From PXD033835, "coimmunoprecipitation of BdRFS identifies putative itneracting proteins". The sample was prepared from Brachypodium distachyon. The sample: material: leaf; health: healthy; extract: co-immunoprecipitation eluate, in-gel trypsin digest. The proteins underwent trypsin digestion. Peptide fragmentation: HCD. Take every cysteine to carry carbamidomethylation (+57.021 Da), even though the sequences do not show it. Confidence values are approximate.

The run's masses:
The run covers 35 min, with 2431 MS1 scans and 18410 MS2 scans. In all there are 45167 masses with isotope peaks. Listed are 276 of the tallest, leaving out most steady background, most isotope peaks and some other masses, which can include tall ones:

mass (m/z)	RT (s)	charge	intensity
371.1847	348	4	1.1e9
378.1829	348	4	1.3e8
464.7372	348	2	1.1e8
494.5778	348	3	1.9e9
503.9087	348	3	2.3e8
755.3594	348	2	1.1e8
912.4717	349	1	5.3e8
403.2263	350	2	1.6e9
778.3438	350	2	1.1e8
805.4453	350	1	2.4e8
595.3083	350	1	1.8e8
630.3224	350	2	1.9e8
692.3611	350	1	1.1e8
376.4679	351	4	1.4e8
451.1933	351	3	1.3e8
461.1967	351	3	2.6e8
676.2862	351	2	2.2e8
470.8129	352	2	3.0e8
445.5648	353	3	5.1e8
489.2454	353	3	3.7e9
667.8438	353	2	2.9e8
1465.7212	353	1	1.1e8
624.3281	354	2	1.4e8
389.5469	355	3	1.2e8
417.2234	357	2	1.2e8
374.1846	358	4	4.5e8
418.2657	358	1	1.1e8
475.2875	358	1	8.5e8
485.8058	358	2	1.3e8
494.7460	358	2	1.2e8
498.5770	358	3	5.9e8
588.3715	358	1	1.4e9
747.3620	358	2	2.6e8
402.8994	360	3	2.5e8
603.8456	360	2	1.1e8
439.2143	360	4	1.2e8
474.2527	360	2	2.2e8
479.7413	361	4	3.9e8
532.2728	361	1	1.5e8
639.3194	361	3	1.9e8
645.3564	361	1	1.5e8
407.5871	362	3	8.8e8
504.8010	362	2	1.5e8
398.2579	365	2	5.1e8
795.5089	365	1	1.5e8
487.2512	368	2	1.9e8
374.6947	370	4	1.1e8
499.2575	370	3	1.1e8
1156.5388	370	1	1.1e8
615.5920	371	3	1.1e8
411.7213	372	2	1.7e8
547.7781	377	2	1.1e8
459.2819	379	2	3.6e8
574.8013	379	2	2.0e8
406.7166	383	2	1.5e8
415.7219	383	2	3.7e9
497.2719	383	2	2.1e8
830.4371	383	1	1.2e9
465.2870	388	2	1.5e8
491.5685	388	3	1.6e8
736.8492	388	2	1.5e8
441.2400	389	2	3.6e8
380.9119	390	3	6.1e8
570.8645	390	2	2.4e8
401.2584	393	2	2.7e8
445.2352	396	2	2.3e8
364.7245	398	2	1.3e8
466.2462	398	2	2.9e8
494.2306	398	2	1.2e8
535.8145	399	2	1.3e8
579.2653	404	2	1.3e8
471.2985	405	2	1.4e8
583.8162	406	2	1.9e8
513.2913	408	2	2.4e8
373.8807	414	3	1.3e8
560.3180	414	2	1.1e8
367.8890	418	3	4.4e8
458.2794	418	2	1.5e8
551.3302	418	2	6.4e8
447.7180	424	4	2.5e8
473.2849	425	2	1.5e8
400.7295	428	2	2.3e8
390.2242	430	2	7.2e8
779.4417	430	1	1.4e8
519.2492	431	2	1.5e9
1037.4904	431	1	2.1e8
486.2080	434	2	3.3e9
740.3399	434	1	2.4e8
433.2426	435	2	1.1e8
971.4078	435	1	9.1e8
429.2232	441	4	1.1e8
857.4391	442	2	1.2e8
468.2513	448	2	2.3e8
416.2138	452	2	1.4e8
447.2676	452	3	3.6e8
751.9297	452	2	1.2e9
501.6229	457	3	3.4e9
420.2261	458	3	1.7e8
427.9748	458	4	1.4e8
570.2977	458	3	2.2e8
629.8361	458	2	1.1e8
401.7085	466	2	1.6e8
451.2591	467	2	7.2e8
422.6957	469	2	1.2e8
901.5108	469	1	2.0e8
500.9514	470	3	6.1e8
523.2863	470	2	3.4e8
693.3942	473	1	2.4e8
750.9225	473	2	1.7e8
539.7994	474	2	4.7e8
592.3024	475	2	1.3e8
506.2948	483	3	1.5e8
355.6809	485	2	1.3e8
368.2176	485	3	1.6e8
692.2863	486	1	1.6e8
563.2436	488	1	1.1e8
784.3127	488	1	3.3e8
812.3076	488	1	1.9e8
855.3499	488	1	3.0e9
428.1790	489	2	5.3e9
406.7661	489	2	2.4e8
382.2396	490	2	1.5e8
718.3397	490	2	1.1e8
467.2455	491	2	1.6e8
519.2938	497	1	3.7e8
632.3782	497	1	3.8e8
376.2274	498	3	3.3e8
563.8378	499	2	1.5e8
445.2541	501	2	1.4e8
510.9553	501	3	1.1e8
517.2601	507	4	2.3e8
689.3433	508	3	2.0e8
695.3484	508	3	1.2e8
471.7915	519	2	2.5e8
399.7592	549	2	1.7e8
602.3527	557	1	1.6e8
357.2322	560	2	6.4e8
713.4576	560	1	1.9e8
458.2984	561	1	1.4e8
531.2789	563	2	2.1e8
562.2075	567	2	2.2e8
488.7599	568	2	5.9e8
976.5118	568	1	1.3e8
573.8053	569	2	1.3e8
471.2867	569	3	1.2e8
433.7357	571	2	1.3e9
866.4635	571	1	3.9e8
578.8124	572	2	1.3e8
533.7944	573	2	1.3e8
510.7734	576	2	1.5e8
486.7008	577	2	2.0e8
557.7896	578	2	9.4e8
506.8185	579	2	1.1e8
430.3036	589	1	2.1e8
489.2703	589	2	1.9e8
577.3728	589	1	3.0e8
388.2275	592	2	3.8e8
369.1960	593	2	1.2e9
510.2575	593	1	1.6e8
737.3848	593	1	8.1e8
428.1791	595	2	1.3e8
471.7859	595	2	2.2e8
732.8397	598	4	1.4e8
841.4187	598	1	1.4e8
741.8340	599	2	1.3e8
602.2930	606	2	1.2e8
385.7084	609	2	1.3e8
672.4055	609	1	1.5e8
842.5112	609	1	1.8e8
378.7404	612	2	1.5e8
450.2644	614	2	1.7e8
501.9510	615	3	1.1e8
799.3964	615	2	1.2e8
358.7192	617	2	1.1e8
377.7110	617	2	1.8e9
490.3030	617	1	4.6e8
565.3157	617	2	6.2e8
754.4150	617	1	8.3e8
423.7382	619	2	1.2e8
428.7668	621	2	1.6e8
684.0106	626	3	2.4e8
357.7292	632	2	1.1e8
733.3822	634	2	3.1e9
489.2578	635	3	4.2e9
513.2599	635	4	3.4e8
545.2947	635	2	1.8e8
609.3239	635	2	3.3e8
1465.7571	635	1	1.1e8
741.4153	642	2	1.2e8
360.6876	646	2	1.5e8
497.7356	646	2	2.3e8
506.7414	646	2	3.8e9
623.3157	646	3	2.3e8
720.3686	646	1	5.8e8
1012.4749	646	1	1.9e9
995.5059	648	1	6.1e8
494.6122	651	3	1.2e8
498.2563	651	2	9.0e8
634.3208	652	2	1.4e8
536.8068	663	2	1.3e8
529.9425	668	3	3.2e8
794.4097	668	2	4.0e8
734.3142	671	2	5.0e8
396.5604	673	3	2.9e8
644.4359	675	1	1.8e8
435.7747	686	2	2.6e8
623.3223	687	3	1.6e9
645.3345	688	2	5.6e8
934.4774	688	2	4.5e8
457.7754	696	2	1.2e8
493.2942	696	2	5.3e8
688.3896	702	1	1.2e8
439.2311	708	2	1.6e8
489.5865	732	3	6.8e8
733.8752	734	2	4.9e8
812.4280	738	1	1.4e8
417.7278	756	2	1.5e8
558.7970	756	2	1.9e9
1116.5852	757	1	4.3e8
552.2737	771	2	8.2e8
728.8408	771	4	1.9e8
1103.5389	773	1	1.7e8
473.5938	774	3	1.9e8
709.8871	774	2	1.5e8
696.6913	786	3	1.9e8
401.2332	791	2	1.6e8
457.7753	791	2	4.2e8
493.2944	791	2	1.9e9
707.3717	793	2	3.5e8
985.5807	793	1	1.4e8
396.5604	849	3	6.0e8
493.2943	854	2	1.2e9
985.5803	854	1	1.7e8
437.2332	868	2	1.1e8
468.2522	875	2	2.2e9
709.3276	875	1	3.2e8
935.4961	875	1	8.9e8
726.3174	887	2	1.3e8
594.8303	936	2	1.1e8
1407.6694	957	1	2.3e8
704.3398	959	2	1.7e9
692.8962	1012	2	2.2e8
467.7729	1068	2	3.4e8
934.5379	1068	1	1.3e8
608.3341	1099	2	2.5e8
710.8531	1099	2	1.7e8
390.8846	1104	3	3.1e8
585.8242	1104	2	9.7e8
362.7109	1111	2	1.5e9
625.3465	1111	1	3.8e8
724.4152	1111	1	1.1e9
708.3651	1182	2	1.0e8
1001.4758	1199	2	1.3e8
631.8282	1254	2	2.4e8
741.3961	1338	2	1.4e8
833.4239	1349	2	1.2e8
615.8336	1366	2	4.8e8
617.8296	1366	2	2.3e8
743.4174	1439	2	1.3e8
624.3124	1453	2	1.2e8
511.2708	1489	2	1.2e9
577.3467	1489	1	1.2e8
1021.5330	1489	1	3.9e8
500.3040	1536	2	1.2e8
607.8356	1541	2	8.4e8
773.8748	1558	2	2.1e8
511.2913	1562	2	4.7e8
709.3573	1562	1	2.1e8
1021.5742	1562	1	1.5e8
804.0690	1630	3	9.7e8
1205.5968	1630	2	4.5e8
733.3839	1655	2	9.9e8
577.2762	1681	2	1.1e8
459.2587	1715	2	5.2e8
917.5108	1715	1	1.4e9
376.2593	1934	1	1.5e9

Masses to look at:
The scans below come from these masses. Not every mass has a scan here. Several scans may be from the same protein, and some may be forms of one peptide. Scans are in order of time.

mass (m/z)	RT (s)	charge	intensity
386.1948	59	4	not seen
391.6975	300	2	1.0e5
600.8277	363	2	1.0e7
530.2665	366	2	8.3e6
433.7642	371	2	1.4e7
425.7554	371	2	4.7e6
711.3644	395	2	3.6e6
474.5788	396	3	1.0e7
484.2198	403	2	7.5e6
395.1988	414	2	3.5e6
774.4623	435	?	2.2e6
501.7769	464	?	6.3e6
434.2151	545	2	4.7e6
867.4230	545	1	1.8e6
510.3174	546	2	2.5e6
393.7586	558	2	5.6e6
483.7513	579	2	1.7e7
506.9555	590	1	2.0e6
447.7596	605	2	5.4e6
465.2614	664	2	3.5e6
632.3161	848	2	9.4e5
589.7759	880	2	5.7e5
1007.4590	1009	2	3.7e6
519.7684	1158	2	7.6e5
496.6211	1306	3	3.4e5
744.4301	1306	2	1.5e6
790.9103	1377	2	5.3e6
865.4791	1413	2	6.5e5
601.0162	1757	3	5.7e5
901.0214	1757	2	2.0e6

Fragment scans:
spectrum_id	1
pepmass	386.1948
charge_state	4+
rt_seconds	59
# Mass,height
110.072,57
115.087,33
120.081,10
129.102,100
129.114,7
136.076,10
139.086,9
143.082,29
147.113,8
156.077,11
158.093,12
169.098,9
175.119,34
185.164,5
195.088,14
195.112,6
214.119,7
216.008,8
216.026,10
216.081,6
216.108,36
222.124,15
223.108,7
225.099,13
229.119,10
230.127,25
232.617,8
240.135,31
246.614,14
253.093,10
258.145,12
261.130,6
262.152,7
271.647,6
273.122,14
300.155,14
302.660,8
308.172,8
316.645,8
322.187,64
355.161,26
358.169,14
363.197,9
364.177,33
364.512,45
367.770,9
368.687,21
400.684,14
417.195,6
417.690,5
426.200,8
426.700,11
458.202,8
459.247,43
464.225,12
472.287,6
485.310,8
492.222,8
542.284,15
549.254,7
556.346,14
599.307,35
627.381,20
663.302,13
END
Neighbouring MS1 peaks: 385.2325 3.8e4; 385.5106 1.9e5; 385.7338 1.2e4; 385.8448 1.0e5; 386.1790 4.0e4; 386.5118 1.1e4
Matched peaks: 175.12 is y1+, 262.15 is y2+, 363.20 is y3+, 549.25 is y5+, 195.09 is b2+, 308.17 is b3+, 542.28 is b5+, 271.65 is b5++, 368.69 is b7++, 158.09 is y1-NH3+, 492.22 is y10-NH3++, 110.07 is H immonium, 129.11 is R immonium
Shortlist: {"GHLPHHGSVAGETSR": "near certain"}
Source protein: CBS domain-containing protein (LOC100829015, I1I2S1)

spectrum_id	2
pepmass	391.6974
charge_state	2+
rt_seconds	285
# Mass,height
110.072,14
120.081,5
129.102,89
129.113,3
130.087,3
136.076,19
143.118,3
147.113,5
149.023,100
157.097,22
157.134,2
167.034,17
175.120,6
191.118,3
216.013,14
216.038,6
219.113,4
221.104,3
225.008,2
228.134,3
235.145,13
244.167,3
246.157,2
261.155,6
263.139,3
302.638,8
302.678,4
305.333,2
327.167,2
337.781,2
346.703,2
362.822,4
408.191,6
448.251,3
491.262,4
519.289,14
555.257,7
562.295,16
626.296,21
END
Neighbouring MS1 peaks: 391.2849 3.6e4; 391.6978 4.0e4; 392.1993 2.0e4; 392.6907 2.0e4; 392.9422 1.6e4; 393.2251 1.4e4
Matched peaks: 147.11 is y1+, 261.16 is y2+, 408.19 is y3+, 555.26 is y4+, 626.30 is y5+, 157.10 is b2+, 228.13 is b3+, 130.09 is y1-NH3+, 491.26 is y4-CH4SO+, 562.30 is y5-CH4SO+, 129.10 is a2+, 120.08 is F immonium
Shortlist: {"GVAFM[Oxidation]NK": "near certain"}
Source protein: Malate dehydrogenase (LOC100841882, A0A0Q3GPP4)

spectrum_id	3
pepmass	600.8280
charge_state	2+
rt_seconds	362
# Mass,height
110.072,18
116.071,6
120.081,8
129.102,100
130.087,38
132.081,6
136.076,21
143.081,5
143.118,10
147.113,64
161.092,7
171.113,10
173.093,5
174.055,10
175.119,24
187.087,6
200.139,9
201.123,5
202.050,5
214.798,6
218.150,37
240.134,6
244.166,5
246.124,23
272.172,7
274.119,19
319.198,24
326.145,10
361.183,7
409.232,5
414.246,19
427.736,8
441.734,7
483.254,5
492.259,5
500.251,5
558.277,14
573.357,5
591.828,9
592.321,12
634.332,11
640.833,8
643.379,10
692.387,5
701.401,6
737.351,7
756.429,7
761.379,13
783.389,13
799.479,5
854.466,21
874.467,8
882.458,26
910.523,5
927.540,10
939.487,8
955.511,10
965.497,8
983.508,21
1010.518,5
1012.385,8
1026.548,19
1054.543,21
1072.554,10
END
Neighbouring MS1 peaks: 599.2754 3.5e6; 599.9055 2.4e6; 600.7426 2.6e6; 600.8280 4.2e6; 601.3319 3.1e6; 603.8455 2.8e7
Matched peaks: 147.11 is y1+, 218.15 is y2+, 319.20 is y3+, 643.38 is y7+, 799.48 is y8+, 927.54 is y9+, 274.12 is b2+, 558.28 is b4+, 783.39 is b7+, 882.46 is b8+, 441.73 is b8++, 983.51 is b9+, 492.26 is b9++, 1054.54 is b10+, 129.10 is y1-H2O+, 130.09 is y1-NH3+, 200.14 is y2-H2O+, 201.12 is y2-NH3+, 965.50 is b9-H2O+, 483.25 is b9-H2O++, 246.12 is a2+, 854.47 is a8+, 955.51 is a9+, 1026.55 is a10+, 591.83 is parent-H2O++, 592.32 is parent-NH3++, 173.09 is internal-TA
Shortlist: {"SWQRPAGVTAK": "near certain"}
Source protein: PsbP C-terminal domain-containing protein (LOC100840022, I1I8I7)

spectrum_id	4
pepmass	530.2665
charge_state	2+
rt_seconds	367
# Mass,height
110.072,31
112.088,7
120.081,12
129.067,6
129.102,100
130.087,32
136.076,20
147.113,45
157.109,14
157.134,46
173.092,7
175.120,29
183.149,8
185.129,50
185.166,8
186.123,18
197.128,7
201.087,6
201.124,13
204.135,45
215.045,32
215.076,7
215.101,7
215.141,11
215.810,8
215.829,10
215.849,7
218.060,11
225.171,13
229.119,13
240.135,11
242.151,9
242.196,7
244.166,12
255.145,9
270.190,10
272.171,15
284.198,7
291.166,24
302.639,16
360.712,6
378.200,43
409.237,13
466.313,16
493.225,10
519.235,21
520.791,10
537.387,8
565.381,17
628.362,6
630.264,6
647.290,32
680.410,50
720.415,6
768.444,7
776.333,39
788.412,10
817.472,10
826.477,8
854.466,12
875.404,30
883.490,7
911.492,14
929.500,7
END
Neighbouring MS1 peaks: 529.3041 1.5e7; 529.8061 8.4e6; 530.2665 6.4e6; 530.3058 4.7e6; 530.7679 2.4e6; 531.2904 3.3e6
Matched peaks: 175.12 is y1+, 272.17 is y2+, 519.24 is y4+, 647.29 is y5+, 776.33 is y6+, 875.40 is y7+, 185.13 is b2+, 284.20 is b3+, 157.11 is y1-H2O+, 255.15 is y2-NH3+, 630.26 is y5-NH3+, 157.13 is a2+, 112.09 is R-NH3 immonium
Shortlist: {"ALVEQSCPR": "near certain"}
Source protein: Peroxidase (LOC100846912, I1HF22)

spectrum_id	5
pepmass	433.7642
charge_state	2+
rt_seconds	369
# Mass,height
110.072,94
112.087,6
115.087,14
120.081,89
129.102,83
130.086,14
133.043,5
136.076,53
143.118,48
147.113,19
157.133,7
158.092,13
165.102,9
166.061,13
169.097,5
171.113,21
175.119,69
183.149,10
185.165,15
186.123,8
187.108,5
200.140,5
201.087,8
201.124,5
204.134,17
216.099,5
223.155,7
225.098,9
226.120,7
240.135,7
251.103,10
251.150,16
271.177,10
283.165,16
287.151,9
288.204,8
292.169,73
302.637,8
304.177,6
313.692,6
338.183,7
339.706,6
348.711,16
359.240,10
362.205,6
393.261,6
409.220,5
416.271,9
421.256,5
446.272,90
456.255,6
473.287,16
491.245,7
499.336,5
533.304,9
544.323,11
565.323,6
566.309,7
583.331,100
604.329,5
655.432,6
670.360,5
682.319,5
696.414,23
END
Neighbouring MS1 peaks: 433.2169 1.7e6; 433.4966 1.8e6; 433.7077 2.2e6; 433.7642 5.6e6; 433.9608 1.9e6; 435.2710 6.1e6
Matched peaks: 175.12 is y1+, 288.20 is y2+, 359.24 is y3+, 446.27 is y4+, 583.33 is y5+, 292.17 is y5++, 696.41 is y6+, 348.71 is y6++, 171.11 is b2+, 421.26 is b4+, 158.09 is y1-NH3+, 271.18 is y2-NH3+, 565.32 is y5-H2O+, 566.31 is y5-NH3+, 283.17 is y5-H2O++, 339.71 is y6-H2O++, 143.12 is a2+, 393.26 is a4+, 223.16 is internal-IH-CO, 225.10 is internal-HS, 251.15 is internal-IH, 338.18 is internal-IHS, 409.22 is internal-IHSA, 110.07 is H immonium, 112.09 is R-NH3 immonium
Shortlist: {"GLIHSALR": "near certain"}
Source protein: NADP-dependent oxidoreductase domain-containing protein (LOC100840746, I1HWN3)

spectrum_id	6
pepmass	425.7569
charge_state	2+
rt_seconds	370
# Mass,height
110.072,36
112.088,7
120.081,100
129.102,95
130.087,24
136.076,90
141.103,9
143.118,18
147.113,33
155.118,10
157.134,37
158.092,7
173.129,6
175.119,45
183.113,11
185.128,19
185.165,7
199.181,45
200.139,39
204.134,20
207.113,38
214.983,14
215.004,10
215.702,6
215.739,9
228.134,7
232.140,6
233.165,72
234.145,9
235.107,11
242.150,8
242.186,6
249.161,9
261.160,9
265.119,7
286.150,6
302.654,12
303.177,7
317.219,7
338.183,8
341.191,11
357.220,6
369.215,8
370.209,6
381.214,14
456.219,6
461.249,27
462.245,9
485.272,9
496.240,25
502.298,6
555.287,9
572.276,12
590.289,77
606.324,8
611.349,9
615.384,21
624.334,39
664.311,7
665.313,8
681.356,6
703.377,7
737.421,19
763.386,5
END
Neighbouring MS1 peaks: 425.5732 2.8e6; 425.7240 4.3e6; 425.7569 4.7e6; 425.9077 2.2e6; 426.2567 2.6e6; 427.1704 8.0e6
Matched peaks: 147.11 is y1+, 234.15 is y2+, 381.21 is y3+, 496.24 is y4+, 624.33 is y5+, 737.42 is y6+, 369.22 is y6++, 129.10 is y1-H2O+, 130.09 is y1-NH3+, 606.32 is y5-H2O+, 199.18 is a2+, 120.08 is F immonium
Shortlist: {"LLKDFSK": "near certain"}
Source protein: Serine hydroxymethyltransferase (LOC100825964, I1ILT7)

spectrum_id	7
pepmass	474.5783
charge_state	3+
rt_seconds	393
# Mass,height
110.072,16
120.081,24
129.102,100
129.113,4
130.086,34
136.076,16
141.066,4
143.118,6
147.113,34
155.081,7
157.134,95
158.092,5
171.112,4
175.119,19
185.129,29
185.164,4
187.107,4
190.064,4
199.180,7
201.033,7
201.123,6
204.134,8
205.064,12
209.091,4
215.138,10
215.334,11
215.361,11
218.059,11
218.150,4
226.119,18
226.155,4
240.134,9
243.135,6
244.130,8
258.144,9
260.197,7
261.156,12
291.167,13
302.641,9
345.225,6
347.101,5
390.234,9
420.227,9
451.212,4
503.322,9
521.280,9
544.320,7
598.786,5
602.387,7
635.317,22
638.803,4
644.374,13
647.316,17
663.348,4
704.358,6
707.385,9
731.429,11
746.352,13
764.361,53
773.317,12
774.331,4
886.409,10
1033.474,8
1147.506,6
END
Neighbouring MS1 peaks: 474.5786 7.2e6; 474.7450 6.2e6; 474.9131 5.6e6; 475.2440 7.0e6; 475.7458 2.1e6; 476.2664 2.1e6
Matched peaks: 147.11 is y1+, 261.16 is y2+, 598.79 is y10++, 647.32 is y11++, 226.16 is b2+, 451.21 is b8++, 129.10 is y1-H2O+, 130.09 is y1-NH3+, 244.13 is y2-NH3+, 638.80 is y11-NH3++, 120.08 is F immonium, 129.11 is R immonium
Shortlist: {"KPGMTRDDLFNK": "very likely"}
Source protein: Malate dehydrogenase (LOC100841882, A0A0Q3GPP4)

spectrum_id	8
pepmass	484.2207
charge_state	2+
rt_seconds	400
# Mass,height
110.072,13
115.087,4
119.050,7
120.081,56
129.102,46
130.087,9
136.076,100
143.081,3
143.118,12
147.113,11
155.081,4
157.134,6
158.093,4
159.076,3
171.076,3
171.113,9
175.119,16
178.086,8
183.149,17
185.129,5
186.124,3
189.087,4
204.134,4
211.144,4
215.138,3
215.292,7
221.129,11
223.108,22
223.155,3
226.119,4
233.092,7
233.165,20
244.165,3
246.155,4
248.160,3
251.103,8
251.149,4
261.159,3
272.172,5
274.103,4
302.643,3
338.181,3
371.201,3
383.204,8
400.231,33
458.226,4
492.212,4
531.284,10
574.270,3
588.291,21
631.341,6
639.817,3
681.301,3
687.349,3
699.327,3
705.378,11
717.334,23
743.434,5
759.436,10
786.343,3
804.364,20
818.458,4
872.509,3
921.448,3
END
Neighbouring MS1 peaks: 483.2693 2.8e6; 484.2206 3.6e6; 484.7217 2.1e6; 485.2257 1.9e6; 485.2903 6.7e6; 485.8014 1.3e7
Matched peaks: 175.12 is y1+, 246.16 is y2+, 400.23 is y4+, 588.29 is y6+, 717.33 is y7+, 804.36 is y8+, 251.10 is b2+, 158.09 is y1-NH3+, 383.20 is y4-NH3+, 699.33 is y7-H2O+, 233.09 is b2-H2O+, 223.11 is a2+, 155.08 is internal-PG, 226.12 is internal-PGA, 274.10 is internal-SEG, 136.08 is Y immonium
Shortlist: {"YSEGMPGAR": "near certain"}
Source protein: Serine hydroxymethyltransferase (LOC100825964, I1ILT7)

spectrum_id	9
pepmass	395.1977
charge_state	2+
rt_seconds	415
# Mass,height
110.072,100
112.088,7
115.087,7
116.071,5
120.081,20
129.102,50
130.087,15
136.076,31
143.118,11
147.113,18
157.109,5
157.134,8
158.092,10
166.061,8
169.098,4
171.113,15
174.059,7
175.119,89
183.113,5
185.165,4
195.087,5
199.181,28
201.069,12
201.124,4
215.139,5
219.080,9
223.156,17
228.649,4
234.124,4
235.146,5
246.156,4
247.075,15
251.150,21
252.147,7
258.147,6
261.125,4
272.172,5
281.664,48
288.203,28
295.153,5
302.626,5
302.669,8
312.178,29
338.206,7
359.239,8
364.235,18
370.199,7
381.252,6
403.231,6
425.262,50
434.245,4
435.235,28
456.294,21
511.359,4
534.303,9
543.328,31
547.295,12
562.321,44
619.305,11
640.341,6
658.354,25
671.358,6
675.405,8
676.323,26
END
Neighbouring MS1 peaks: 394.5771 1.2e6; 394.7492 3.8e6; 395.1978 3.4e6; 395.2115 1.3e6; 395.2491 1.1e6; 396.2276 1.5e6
Matched peaks: 175.12 is y1+, 288.20 is y2+, 359.24 is y3+, 456.29 is y4+, 228.65 is y4++, 543.33 is y5+, 658.35 is y6+, 247.08 is b2+, 157.11 is y1-H2O+, 158.09 is y1-NH3+, 640.34 is y6-H2O+, 219.08 is a2+, 112.09 is R-NH3 immonium
Shortlist: {"MDSPAIR": "very likely"}
Source protein: NADP-dependent oxidoreductase domain-containing protein (LOC100840746, I1HWN3)

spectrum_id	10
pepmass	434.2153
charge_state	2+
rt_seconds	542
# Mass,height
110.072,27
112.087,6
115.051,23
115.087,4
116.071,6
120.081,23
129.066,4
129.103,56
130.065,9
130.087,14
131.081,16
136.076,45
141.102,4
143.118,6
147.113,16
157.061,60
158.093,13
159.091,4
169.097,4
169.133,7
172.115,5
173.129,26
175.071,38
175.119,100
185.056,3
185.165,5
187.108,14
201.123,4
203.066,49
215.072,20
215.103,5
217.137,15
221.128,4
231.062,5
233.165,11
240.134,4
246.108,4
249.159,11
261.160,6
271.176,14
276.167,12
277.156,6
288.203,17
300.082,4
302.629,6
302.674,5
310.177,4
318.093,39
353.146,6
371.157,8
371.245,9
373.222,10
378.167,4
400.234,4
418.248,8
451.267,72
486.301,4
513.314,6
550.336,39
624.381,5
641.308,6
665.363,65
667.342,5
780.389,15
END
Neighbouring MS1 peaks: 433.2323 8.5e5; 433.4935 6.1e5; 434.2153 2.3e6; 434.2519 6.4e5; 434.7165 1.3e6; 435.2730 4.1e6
Matched peaks: 175.12 is y1+, 288.20 is y2+, 451.27 is y3+, 550.34 is y4+, 665.36 is y5+, 780.39 is y6+, 203.07 is b2+, 318.09 is b3+, 158.09 is y1-NH3+, 271.18 is y2-NH3+, 185.06 is b2-H2O+, 300.08 is b3-H2O+, 175.07 is a2+, 187.11 is internal-DV-CO, 215.10 is internal-DV, 231.06 is internal-DD, 249.16 is internal-YL-CO, 277.16 is internal-YL, 378.17 is internal-DVY, 112.09 is R-NH3 immonium, 136.08 is Y immonium
Shortlist: {"SDDVYLR": "near certain"}
Source protein: Large ribosomal subunit protein uL15/eL18 domain-containing protein (LOC100840309, I1HLM5)

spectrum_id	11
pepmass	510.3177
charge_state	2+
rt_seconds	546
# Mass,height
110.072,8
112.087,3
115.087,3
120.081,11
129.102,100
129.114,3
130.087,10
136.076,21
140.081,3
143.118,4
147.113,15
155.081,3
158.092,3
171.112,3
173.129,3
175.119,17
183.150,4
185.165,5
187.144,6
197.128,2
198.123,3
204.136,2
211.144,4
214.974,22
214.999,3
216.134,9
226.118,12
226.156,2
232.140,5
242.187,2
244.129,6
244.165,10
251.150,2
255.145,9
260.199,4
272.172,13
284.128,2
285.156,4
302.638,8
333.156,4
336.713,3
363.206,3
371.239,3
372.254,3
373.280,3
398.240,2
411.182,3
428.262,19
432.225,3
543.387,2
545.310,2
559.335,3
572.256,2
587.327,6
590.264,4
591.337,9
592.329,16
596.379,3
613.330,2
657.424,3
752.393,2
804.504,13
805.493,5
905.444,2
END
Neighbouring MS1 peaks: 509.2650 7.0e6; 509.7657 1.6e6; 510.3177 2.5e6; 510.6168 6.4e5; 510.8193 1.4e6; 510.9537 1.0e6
Matched peaks: 147.11 is y1+, 260.20 is y2+, 373.28 is y3+, 543.39 is y5+, 657.42 is y6+, 804.50 is y7+, 216.13 is b2+, 363.21 is b3+, 129.10 is y1-H2O+, 130.09 is y1-NH3+, 242.19 is y2-H2O+, 198.12 is b2-H2O+, 428.26 is b8-H2O++, 285.16 is internal-NAV, 333.16 is internal-FNA, 398.24 is internal-NAVI, 432.23 is internal-FNAV, 120.08 is F immonium
Shortlist: {"SKFNAVILK": "near certain"}
Source protein: Large ribosomal subunit protein uL15/eL18 domain-containing protein (LOC100840309, I1HLM5)

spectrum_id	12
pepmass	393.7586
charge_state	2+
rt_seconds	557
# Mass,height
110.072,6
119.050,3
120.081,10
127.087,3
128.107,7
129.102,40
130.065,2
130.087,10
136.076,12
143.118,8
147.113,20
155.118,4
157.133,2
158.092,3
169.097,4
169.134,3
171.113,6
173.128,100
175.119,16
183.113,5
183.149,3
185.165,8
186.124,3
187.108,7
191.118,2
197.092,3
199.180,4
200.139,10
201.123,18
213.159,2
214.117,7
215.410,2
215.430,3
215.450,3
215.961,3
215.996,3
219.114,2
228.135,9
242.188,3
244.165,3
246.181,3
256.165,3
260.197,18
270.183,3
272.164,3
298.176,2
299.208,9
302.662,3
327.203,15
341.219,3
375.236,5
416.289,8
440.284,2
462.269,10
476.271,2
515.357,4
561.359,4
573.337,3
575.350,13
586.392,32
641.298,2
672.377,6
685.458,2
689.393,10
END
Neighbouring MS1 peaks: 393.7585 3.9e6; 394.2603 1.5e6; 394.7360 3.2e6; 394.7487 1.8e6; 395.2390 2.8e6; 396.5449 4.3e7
Matched peaks: -
Shortlist: unknown
A peptide near this m/z would explain some peaks: VNLSSIR, charge 2, m/z 394.74; its peaks: 175.12 is y1+, 214.12 is b2+, 327.20 is b3+, 375.24 is y3+, 462.27 is y4+, 575.35 is y5+, 689.39 is y6+

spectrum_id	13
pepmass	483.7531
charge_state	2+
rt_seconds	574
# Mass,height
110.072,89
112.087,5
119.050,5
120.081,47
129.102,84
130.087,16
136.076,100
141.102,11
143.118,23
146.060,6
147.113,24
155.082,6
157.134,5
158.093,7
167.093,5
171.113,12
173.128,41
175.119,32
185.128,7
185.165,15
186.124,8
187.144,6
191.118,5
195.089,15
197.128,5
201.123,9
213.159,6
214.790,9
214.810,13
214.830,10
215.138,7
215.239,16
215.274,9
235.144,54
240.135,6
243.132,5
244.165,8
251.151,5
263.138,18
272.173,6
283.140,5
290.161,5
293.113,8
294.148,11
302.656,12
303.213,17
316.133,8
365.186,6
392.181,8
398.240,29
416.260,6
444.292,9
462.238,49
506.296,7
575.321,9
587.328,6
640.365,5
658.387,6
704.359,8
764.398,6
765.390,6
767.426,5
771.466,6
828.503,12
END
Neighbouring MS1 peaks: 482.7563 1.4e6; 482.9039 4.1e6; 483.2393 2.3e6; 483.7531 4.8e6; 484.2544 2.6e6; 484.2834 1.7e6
Matched peaks: 147.11 is y1+, 294.15 is y2+, 365.19 is y3+, 462.24 is y4+, 575.32 is y5+, 704.36 is y6+, 263.14 is b2+, 392.18 is b3+, 129.10 is y1-H2O+, 130.09 is y1-NH3+, 398.24 is y4-CH4SO+, 640.37 is y6-CH4SO+, 235.14 is a2+, 316.13 is internal-PAM[Oxidation], 136.08 is Y immonium
Shortlist: {"VYEIPAM[Oxidation]K": "near certain"}
Source protein: a variant or close relative of Large ribosomal subunit protein uL15/eL18 domain-containing protein (LOC100840309, I1HLM5)

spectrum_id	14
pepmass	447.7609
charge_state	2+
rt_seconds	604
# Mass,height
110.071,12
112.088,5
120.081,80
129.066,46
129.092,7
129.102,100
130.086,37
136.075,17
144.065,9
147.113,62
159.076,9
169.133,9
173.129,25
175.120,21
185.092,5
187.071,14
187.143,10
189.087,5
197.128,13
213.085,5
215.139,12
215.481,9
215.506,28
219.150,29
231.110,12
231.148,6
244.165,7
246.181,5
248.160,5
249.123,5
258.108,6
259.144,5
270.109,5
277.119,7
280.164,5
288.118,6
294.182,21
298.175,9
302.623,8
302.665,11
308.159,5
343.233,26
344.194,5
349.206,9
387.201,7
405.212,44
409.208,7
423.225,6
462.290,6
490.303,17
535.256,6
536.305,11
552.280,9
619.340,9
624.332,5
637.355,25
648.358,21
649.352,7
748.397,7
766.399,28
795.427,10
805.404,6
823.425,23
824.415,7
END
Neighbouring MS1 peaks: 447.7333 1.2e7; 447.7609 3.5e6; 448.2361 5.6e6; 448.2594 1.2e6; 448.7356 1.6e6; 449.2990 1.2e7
Matched peaks: 147.11 is y1+, 246.18 is y2+, 343.23 is y3+, 490.30 is y4+, 619.34 is y5+, 766.40 is y6+, 405.21 is b3+, 552.28 is b4+, 748.40 is b6+, 129.10 is y1-H2O+, 130.09 is y1-NH3+, 259.14 is b2-NH3+, 387.20 is b3-H2O+, 535.26 is b4-NH3+, 344.19 is internal-FPV, 120.08 is F immonium
Shortlist: {"KFEFPVK": "near certain"}
Source protein: asparagine--tRNA ligase (BRADI_1g27450v3, I1GUE3)

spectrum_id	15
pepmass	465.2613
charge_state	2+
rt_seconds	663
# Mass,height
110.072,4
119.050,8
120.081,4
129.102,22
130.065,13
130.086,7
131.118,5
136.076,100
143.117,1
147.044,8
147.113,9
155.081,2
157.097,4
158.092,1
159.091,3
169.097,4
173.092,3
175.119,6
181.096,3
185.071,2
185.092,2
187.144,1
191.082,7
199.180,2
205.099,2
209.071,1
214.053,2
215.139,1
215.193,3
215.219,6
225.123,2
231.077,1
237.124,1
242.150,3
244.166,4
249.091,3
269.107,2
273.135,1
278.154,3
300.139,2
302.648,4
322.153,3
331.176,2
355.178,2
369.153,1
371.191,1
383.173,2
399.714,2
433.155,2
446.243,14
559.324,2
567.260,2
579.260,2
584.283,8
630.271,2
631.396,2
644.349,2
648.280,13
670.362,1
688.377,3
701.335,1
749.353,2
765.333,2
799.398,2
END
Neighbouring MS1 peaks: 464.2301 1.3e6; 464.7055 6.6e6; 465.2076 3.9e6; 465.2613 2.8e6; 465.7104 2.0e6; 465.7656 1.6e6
Matched peaks: 147.11 is y1+, 278.15 is y2+, 446.24 is y4+, 559.32 is y5+, 688.38 is y6+, 242.15 is b2+, 371.19 is b3+, 129.10 is y1-H2O+, 130.09 is y1-NH3+, 670.36 is y6-H2O+, 799.40 is y7-NH3+, 399.71 is y7-H2O++, 225.12 is b2-NH3+
Shortlist: {"IQEIPAMK": "near certain"}
Source protein: Large ribosomal subunit protein uL15/eL18 domain-containing protein (LOC100840309, I1HLM5)

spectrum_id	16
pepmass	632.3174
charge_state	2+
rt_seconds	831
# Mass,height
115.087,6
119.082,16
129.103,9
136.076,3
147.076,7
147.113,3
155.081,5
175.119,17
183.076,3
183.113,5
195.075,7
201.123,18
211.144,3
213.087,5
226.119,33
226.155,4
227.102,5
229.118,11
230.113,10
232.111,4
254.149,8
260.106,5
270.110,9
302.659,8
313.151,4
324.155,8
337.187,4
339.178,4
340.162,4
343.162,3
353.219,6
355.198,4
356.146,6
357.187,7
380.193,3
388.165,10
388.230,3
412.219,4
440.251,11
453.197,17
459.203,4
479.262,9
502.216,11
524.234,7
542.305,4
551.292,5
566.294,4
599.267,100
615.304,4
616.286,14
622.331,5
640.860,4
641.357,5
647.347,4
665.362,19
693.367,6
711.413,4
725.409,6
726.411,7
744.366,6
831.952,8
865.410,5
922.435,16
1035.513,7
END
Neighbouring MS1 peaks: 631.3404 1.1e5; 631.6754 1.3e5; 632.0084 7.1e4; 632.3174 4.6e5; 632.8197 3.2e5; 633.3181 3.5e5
Matched peaks: 175.12 is y1+, 388.23 is y4+, 551.29 is y5+, 622.33 is y6+, 693.37 is y7+, 865.41 is y9+, 922.44 is y10+, 1035.51 is y11+, 229.12 is b2+, 201.12 is a2+, 136.08 is Y immonium
Shortlist: {"EVLGGDAAYAAAR": "very likely"}
Source protein: Haloacid dehalogenase-like hydrolase domain-containing protein (LOC100829806, I1IDV7)

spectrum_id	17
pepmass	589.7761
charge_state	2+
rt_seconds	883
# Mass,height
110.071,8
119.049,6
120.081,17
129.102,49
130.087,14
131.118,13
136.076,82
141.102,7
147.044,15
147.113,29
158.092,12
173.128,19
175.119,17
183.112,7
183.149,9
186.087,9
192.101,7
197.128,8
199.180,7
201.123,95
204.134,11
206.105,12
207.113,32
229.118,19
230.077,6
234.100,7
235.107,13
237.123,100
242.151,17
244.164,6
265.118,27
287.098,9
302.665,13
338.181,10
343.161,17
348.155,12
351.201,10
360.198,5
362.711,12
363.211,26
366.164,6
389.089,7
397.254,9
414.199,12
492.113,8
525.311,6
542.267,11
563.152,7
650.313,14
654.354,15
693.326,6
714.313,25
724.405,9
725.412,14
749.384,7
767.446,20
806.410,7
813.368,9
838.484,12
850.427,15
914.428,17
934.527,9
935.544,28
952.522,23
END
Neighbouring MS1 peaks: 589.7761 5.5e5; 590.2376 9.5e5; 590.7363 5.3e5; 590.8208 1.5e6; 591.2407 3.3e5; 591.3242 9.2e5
Matched peaks: 147.11 is y1+, 542.27 is y4+, 714.31 is y6+, 914.43 is y8+, 265.12 is b2+, 366.16 is b3+, 129.10 is y1-H2O+, 130.09 is y1-NH3+, 650.31 is y6-CH4SO+, 749.38 is y7-CH4SO+, 850.43 is y8-CH4SO+, 348.16 is b3-H2O+, 237.12 is a2+, 120.08 is F immonium, 136.08 is Y immonium
Shortlist: {"TYTVGDFM[Oxidation]TK": "near certain"}
Source protein: CBS domain-containing protein (LOC100829015, I1I2S1)

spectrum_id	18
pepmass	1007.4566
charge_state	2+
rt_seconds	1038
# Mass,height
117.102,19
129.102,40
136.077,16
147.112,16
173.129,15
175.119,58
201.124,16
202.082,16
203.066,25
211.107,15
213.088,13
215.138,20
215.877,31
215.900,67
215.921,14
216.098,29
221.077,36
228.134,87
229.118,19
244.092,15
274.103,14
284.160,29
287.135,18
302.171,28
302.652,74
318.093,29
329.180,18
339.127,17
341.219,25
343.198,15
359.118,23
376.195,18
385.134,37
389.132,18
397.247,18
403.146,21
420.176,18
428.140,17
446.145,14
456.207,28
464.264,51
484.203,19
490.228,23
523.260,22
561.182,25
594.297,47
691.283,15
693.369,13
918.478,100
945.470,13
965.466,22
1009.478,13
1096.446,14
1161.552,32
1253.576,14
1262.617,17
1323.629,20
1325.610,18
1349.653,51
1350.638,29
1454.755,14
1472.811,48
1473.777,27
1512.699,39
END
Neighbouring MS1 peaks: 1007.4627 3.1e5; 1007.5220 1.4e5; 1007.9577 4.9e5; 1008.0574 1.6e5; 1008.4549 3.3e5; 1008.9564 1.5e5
Matched peaks: 175.12 is y1+, 376.20 is y3+, 523.26 is y4+, 594.30 is y5+, 693.37 is y6+, 918.48 is y8+, 1161.55 is y10+, 1262.62 is y11+, 1349.65 is y12+, 1512.70 is y13+, 403.15 is b4+, 1096.45 is b10+, 213.09 is b2-H2O+, 385.13 is b4-H2O+, 484.20 is b5-H2O+, 274.10 is internal-TGD, 136.08 is Y immonium
Shortlist: {"ETGDVYSTNEPQVAFNSR": "very likely"}
Source protein: a variant or close relative of PCI domain-containing protein (LOC100838341, I1ISC9)

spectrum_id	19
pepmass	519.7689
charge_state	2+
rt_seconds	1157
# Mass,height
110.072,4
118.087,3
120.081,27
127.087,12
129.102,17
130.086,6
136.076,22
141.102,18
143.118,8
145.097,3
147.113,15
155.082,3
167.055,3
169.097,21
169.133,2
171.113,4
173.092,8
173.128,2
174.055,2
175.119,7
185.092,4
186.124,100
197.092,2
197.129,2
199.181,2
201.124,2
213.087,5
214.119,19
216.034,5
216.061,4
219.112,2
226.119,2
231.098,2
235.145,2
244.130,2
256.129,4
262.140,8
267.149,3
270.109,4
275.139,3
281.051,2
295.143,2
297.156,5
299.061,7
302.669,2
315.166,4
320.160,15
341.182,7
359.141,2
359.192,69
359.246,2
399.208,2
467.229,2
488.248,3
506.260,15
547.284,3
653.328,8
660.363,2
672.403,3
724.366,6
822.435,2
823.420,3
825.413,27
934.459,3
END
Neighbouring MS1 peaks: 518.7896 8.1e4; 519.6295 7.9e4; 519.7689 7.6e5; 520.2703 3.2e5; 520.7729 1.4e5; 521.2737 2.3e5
Matched peaks: 147.11 is y1+, 262.14 is y2+, 359.19 is y3+, 506.26 is y4+, 653.33 is y5+, 724.37 is y6+, 825.41 is y7+, 214.12 is b2+, 315.17 is b3+, 129.10 is y1-H2O+, 130.09 is y1-NH3+, 244.13 is y2-H2O+, 341.18 is y3-H2O+, 488.25 is y4-H2O+, 197.09 is b2-NH3+, 297.16 is b3-H2O+, 186.12 is a2+, 145.10 is internal-TA-CO, 155.08 is internal-TA-H2O, 173.09 is internal-TA, 173.13 is internal-VT-CO, 185.09 is internal-PD-CO, 201.12 is internal-VT, 213.09 is internal-PD, 219.11 is internal-AF, 267.15 is internal-FF-CO, 295.14 is internal-FF, 320.16 is internal-TAF, 467.23 is internal-TAFF, 120.08 is F immonium
Shortlist: {"NVTAFFPDK": "near certain"}
Source protein: PsbP C-terminal domain-containing protein (LOC100840022, I1I8I7)

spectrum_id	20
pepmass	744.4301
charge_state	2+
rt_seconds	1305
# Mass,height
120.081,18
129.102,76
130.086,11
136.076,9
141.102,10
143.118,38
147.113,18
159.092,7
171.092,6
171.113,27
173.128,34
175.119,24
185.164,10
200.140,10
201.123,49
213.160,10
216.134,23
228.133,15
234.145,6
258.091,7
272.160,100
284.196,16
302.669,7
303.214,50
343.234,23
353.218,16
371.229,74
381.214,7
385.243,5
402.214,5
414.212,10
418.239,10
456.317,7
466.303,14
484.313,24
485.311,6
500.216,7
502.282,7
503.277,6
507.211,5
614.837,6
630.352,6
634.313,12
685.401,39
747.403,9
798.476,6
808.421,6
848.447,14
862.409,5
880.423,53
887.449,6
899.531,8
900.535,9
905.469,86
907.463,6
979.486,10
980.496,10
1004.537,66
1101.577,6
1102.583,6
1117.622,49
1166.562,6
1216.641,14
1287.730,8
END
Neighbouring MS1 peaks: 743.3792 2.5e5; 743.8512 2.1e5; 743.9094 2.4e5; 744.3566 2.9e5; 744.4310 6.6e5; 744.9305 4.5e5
Matched peaks: 175.12 is y1+, 303.21 is y2+, 418.24 is y3+, 634.31 is y5+, 747.40 is y6+, 848.45 is y7+, 905.47 is y8+, 1004.54 is y9+, 1117.62 is y10+, 1287.73 is y12+, 201.12 is b2+, 272.16 is b3+, 371.23 is b4+, 484.31 is b5+, 353.22 is b4-H2O+, 466.30 is b5-H2O+, 173.13 is a2+, 343.23 is a4+, 456.32 is a5+, 143.12 is internal-AV-CO, 171.11 is internal-AV, 185.16 is internal-VI-CO, 213.16 is internal-VI, 284.20 is internal-IAV
Shortlist: {"SIAVIVGTITDDKR": "near certain"}
Source protein: Large ribosomal subunit protein uL15/eL18 domain-containing protein (LOC100840309, I1HLM5)

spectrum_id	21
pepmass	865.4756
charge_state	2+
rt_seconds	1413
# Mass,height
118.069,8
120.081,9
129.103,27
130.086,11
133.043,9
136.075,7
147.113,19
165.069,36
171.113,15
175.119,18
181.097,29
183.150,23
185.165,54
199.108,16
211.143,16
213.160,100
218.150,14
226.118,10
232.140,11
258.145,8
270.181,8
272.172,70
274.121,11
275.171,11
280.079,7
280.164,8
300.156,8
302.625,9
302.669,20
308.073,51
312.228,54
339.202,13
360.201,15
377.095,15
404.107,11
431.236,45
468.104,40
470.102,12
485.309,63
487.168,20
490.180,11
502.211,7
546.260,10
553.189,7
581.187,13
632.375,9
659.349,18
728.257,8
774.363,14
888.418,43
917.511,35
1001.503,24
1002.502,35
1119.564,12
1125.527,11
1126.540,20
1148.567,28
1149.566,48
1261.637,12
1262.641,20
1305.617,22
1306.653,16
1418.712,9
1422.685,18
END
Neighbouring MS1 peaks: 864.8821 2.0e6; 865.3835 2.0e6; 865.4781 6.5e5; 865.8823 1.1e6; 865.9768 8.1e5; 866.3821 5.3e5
Matched peaks: 147.11 is y1+, 275.17 is y2+, 485.31 is y4+, 632.38 is y5+, 917.51 is y8+, 1119.56 is y10+, 1305.62 is y12+, 1418.71 is y13+, 213.16 is b2+, 312.23 is b3+, 129.10 is y1-H2O+, 130.09 is y1-NH3+, 258.15 is y2-NH3+, 185.17 is a2+, 270.18 is internal-VIG, 300.16 is internal-IGE, 339.20 is internal-PIQ, 120.08 is F immonium
Shortlist: {"IVVIGESDPTSFPIQK": "near certain"}
Source protein: asparagine--tRNA ligase (BRADI_1g27450v3, I1GUE3)
Probable second peptide in the scan: M[Oxidation]CCLFINDLDAGAGR, charge 2, m/z 864.89; its peaks: 175.12 is y1+, 232.14 is y2+, 308.07 is b2+, 360.20 is y4+, 431.24 is y5+, 468.10 is b3+, 546.26 is y6+, 581.19 is b4+, 659.35 is y7+, 728.26 is b5+, 888.42 is y9+, 1001.50 is y10+, 1148.57 is y11+

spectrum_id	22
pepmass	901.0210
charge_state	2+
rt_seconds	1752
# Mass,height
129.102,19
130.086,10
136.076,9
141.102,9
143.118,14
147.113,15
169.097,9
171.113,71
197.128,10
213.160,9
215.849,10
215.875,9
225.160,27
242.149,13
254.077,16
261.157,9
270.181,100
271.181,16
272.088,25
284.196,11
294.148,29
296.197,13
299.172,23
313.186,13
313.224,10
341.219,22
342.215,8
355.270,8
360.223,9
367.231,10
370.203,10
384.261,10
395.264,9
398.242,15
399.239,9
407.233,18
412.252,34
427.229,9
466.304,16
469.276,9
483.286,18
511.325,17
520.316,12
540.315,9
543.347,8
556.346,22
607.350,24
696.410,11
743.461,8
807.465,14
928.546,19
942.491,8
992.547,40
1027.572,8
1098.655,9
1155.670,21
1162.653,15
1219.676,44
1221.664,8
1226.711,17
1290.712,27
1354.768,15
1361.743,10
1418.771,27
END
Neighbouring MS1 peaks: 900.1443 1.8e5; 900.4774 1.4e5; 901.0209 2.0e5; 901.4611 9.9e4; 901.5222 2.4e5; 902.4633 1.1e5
Matched peaks: 147.11 is y1+, 294.15 is y2+, 407.23 is y3+, 520.32 is y4+, 607.35 is y5+, 807.47 is y7+, 992.55 is y9+, 1162.65 is y11+, 1219.68 is y12+, 1290.71 is y13+, 1361.74 is y14+, 1418.77 is y15+, 171.11 is b2+, 270.18 is b3+, 511.33 is b6+, 696.41 is b9+, 129.10 is y1-H2O+, 130.09 is y1-NH3+, 543.35 is y5-CH4SO+, 928.55 is y9-CH4SO+, 1098.66 is y11-CH4SO+, 1155.67 is y12-CH4SO+, 1226.71 is y13-CH4SO+, 1354.77 is y15-CH4SO+, 143.12 is a2+, 213.16 is internal-VL, 242.15 is internal-LGA, 284.20 is internal-AVL, 299.17 is internal-IGQ, 313.19 is internal-LGAA, 341.22 is internal-AVLG
Shortlist: {"VAVLGAAGGIGQSLSLLM[Oxidation]K": "near certain"}
Source protein: Malate dehydrogenase (LOC100841882, A0A0Q3GPP4)

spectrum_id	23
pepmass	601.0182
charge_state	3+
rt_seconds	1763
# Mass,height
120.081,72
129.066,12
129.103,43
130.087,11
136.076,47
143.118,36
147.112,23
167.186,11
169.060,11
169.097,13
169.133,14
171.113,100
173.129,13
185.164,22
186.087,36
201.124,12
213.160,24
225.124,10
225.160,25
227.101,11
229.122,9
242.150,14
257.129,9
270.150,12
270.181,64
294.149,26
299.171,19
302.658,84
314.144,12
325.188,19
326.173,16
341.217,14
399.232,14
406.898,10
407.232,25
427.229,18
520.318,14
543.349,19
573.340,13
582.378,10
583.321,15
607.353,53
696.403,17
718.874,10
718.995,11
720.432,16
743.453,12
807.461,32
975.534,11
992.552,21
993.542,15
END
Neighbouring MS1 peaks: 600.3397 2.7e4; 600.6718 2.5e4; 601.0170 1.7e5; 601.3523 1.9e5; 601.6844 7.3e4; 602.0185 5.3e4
The same neutral mass as scan 22, at another charge and at about the same time. The peaks in common include scan 22's b9+, y1+, y2+, y3+, y4+, y5+, y7+ and y9+.
Matched peaks: 147.11 is y1+, 294.15 is y2+, 407.23 is y3+, 520.32 is y4+, 607.35 is y5+, 720.43 is y6+, 807.46 is y7+, 992.55 is y9+, 171.11 is b2+, 270.18 is b3+, 696.40 is b9+, 129.10 is y1-H2O+, 130.09 is y1-NH3+, 543.35 is y5-CH4SO+, 143.12 is a2+, 186.09 is internal-AGG, 242.15 is internal-LGA, 299.17 is internal-IGQ, 341.22 is internal-AVLG
Shortlist: {"VAVLGAAGGIGQSLSLLM[Oxidation]K": "near certain"}
Source protein: Malate dehydrogenase (LOC100841882, A0A0Q3GPP4)

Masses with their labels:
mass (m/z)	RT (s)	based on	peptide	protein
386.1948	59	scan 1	GHLPHHGSVAGETSR	CBS domain-containing protein (I1I2S1)
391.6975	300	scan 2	GVAFM[Oxidation]NK	Malate dehydrogenase (A0A0Q3GPP4)
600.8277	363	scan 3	SWQRPAGVTAK	PsbP C-terminal domain-containing protein (I1I8I7)
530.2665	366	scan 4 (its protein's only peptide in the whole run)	ALVEQSCPR	Peroxidase (I1HF22) (rests on one peptide)
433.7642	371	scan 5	GLIHSALR	NADP-dependent oxidoreductase domain-containing protein (I1HWN3)
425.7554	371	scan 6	LLKDFSK	Serine hydroxymethyltransferase (I1ILT7)
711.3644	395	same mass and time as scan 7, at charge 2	KPGMTRDDLFNK	Malate dehydrogenase (A0A0Q3GPP4)
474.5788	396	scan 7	KPGMTRDDLFNK	Malate dehydrogenase (A0A0Q3GPP4)
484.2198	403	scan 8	YSEGMPGAR	Serine hydroxymethyltransferase (I1ILT7)
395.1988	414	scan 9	MDSPAIR	NADP-dependent oxidoreductase domain-containing protein (I1HWN3)
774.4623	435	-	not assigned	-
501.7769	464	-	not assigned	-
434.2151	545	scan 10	SDDVYLR	Large ribosomal subunit protein uL15/eL18 domain-containing protein (I1HLM5)
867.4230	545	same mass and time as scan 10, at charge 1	SDDVYLR	Large ribosomal subunit protein uL15/eL18 domain-containing protein (I1HLM5)
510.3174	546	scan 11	SKFNAVILK	Large ribosomal subunit protein uL15/eL18 domain-containing protein (I1HLM5)
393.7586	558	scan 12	not assigned	-
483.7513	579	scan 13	VYEIPAM[Oxidation]K	a variant or close relative of Large ribosomal subunit protein uL15/eL18 domain-containing protein (I1HLM5)
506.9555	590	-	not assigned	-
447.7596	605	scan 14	KFEFPVK	asparagine--tRNA ligase (I1GUE3)
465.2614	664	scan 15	IQEIPAMK	Large ribosomal subunit protein uL15/eL18 domain-containing protein (I1HLM5)
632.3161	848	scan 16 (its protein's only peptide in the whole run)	EVLGGDAAYAAAR	Haloacid dehalogenase-like hydrolase domain-containing protein (I1IDV7) (rests on one peptide)
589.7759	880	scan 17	TYTVGDFM[Oxidation]TK	CBS domain-containing protein (I1I2S1)
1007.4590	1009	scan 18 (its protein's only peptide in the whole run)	ETGDVYSTNEPQVAFNSR	a variant or close relative of PCI domain-containing protein (I1ISC9) (rests on one peptide)
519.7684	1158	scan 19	NVTAFFPDK	PsbP C-terminal domain-containing protein (I1I8I7)
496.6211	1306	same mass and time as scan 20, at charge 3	SIAVIVGTITDDKR	Large ribosomal subunit protein uL15/eL18 domain-containing protein (I1HLM5)
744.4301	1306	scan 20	SIAVIVGTITDDKR	Large ribosomal subunit protein uL15/eL18 domain-containing protein (I1HLM5)
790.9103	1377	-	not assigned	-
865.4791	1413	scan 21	IVVIGESDPTSFPIQK	asparagine--tRNA ligase (I1GUE3)
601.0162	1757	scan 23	VAVLGAAGGIGQSLSLLM[Oxidation]K	Malate dehydrogenase (A0A0Q3GPP4)
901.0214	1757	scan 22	VAVLGAAGGIGQSLSLLM[Oxidation]K	Malate dehydrogenase (A0A0Q3GPP4)

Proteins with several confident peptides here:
- Scans 1 and 17: 2 peptides of CBS domain-containing protein (LOC100829015, I1I2S1). These scans cover residues 56-80 of its 233 residues.
- Scans 2, 7, 22 and 23: 3 peptides of Malate dehydrogenase (LOC100841882, A0A0Q3GPP4). These scans cover residues 50-68, 128-139 and 353-359 of its 359 residues.
- Scans 3 and 19: 2 peptides of PsbP C-terminal domain-containing protein (LOC100840022, I1I8I7). These scans cover residues 126-134 and 174-184 of its 257 residues.
- Scans 5 and 9: 2 peptides of NADP-dependent oxidoreductase domain-containing protein (LOC100840746, I1HWN3). These scans cover residues 25-39 of its 313 residues.
- Scans 6 and 8: 2 peptides of Serine hydroxymethyltransferase (LOC100825964, I1ILT7). These scans cover residues 104-112 and 474-480 of its 516 residues.
- Scans 10, 11, 13, 15 and 20: 5 peptides of Large ribosomal subunit protein uL15/eL18 domain-containing protein (LOC100840309, I1HLM5) or of its close relatives.
- Scans 14 and 21: 2 peptides of asparagine--tRNA ligase (BRADI_1g27450v3, I1GUE3). These scans cover residues 170-185 and 406-412 of its 547 residues.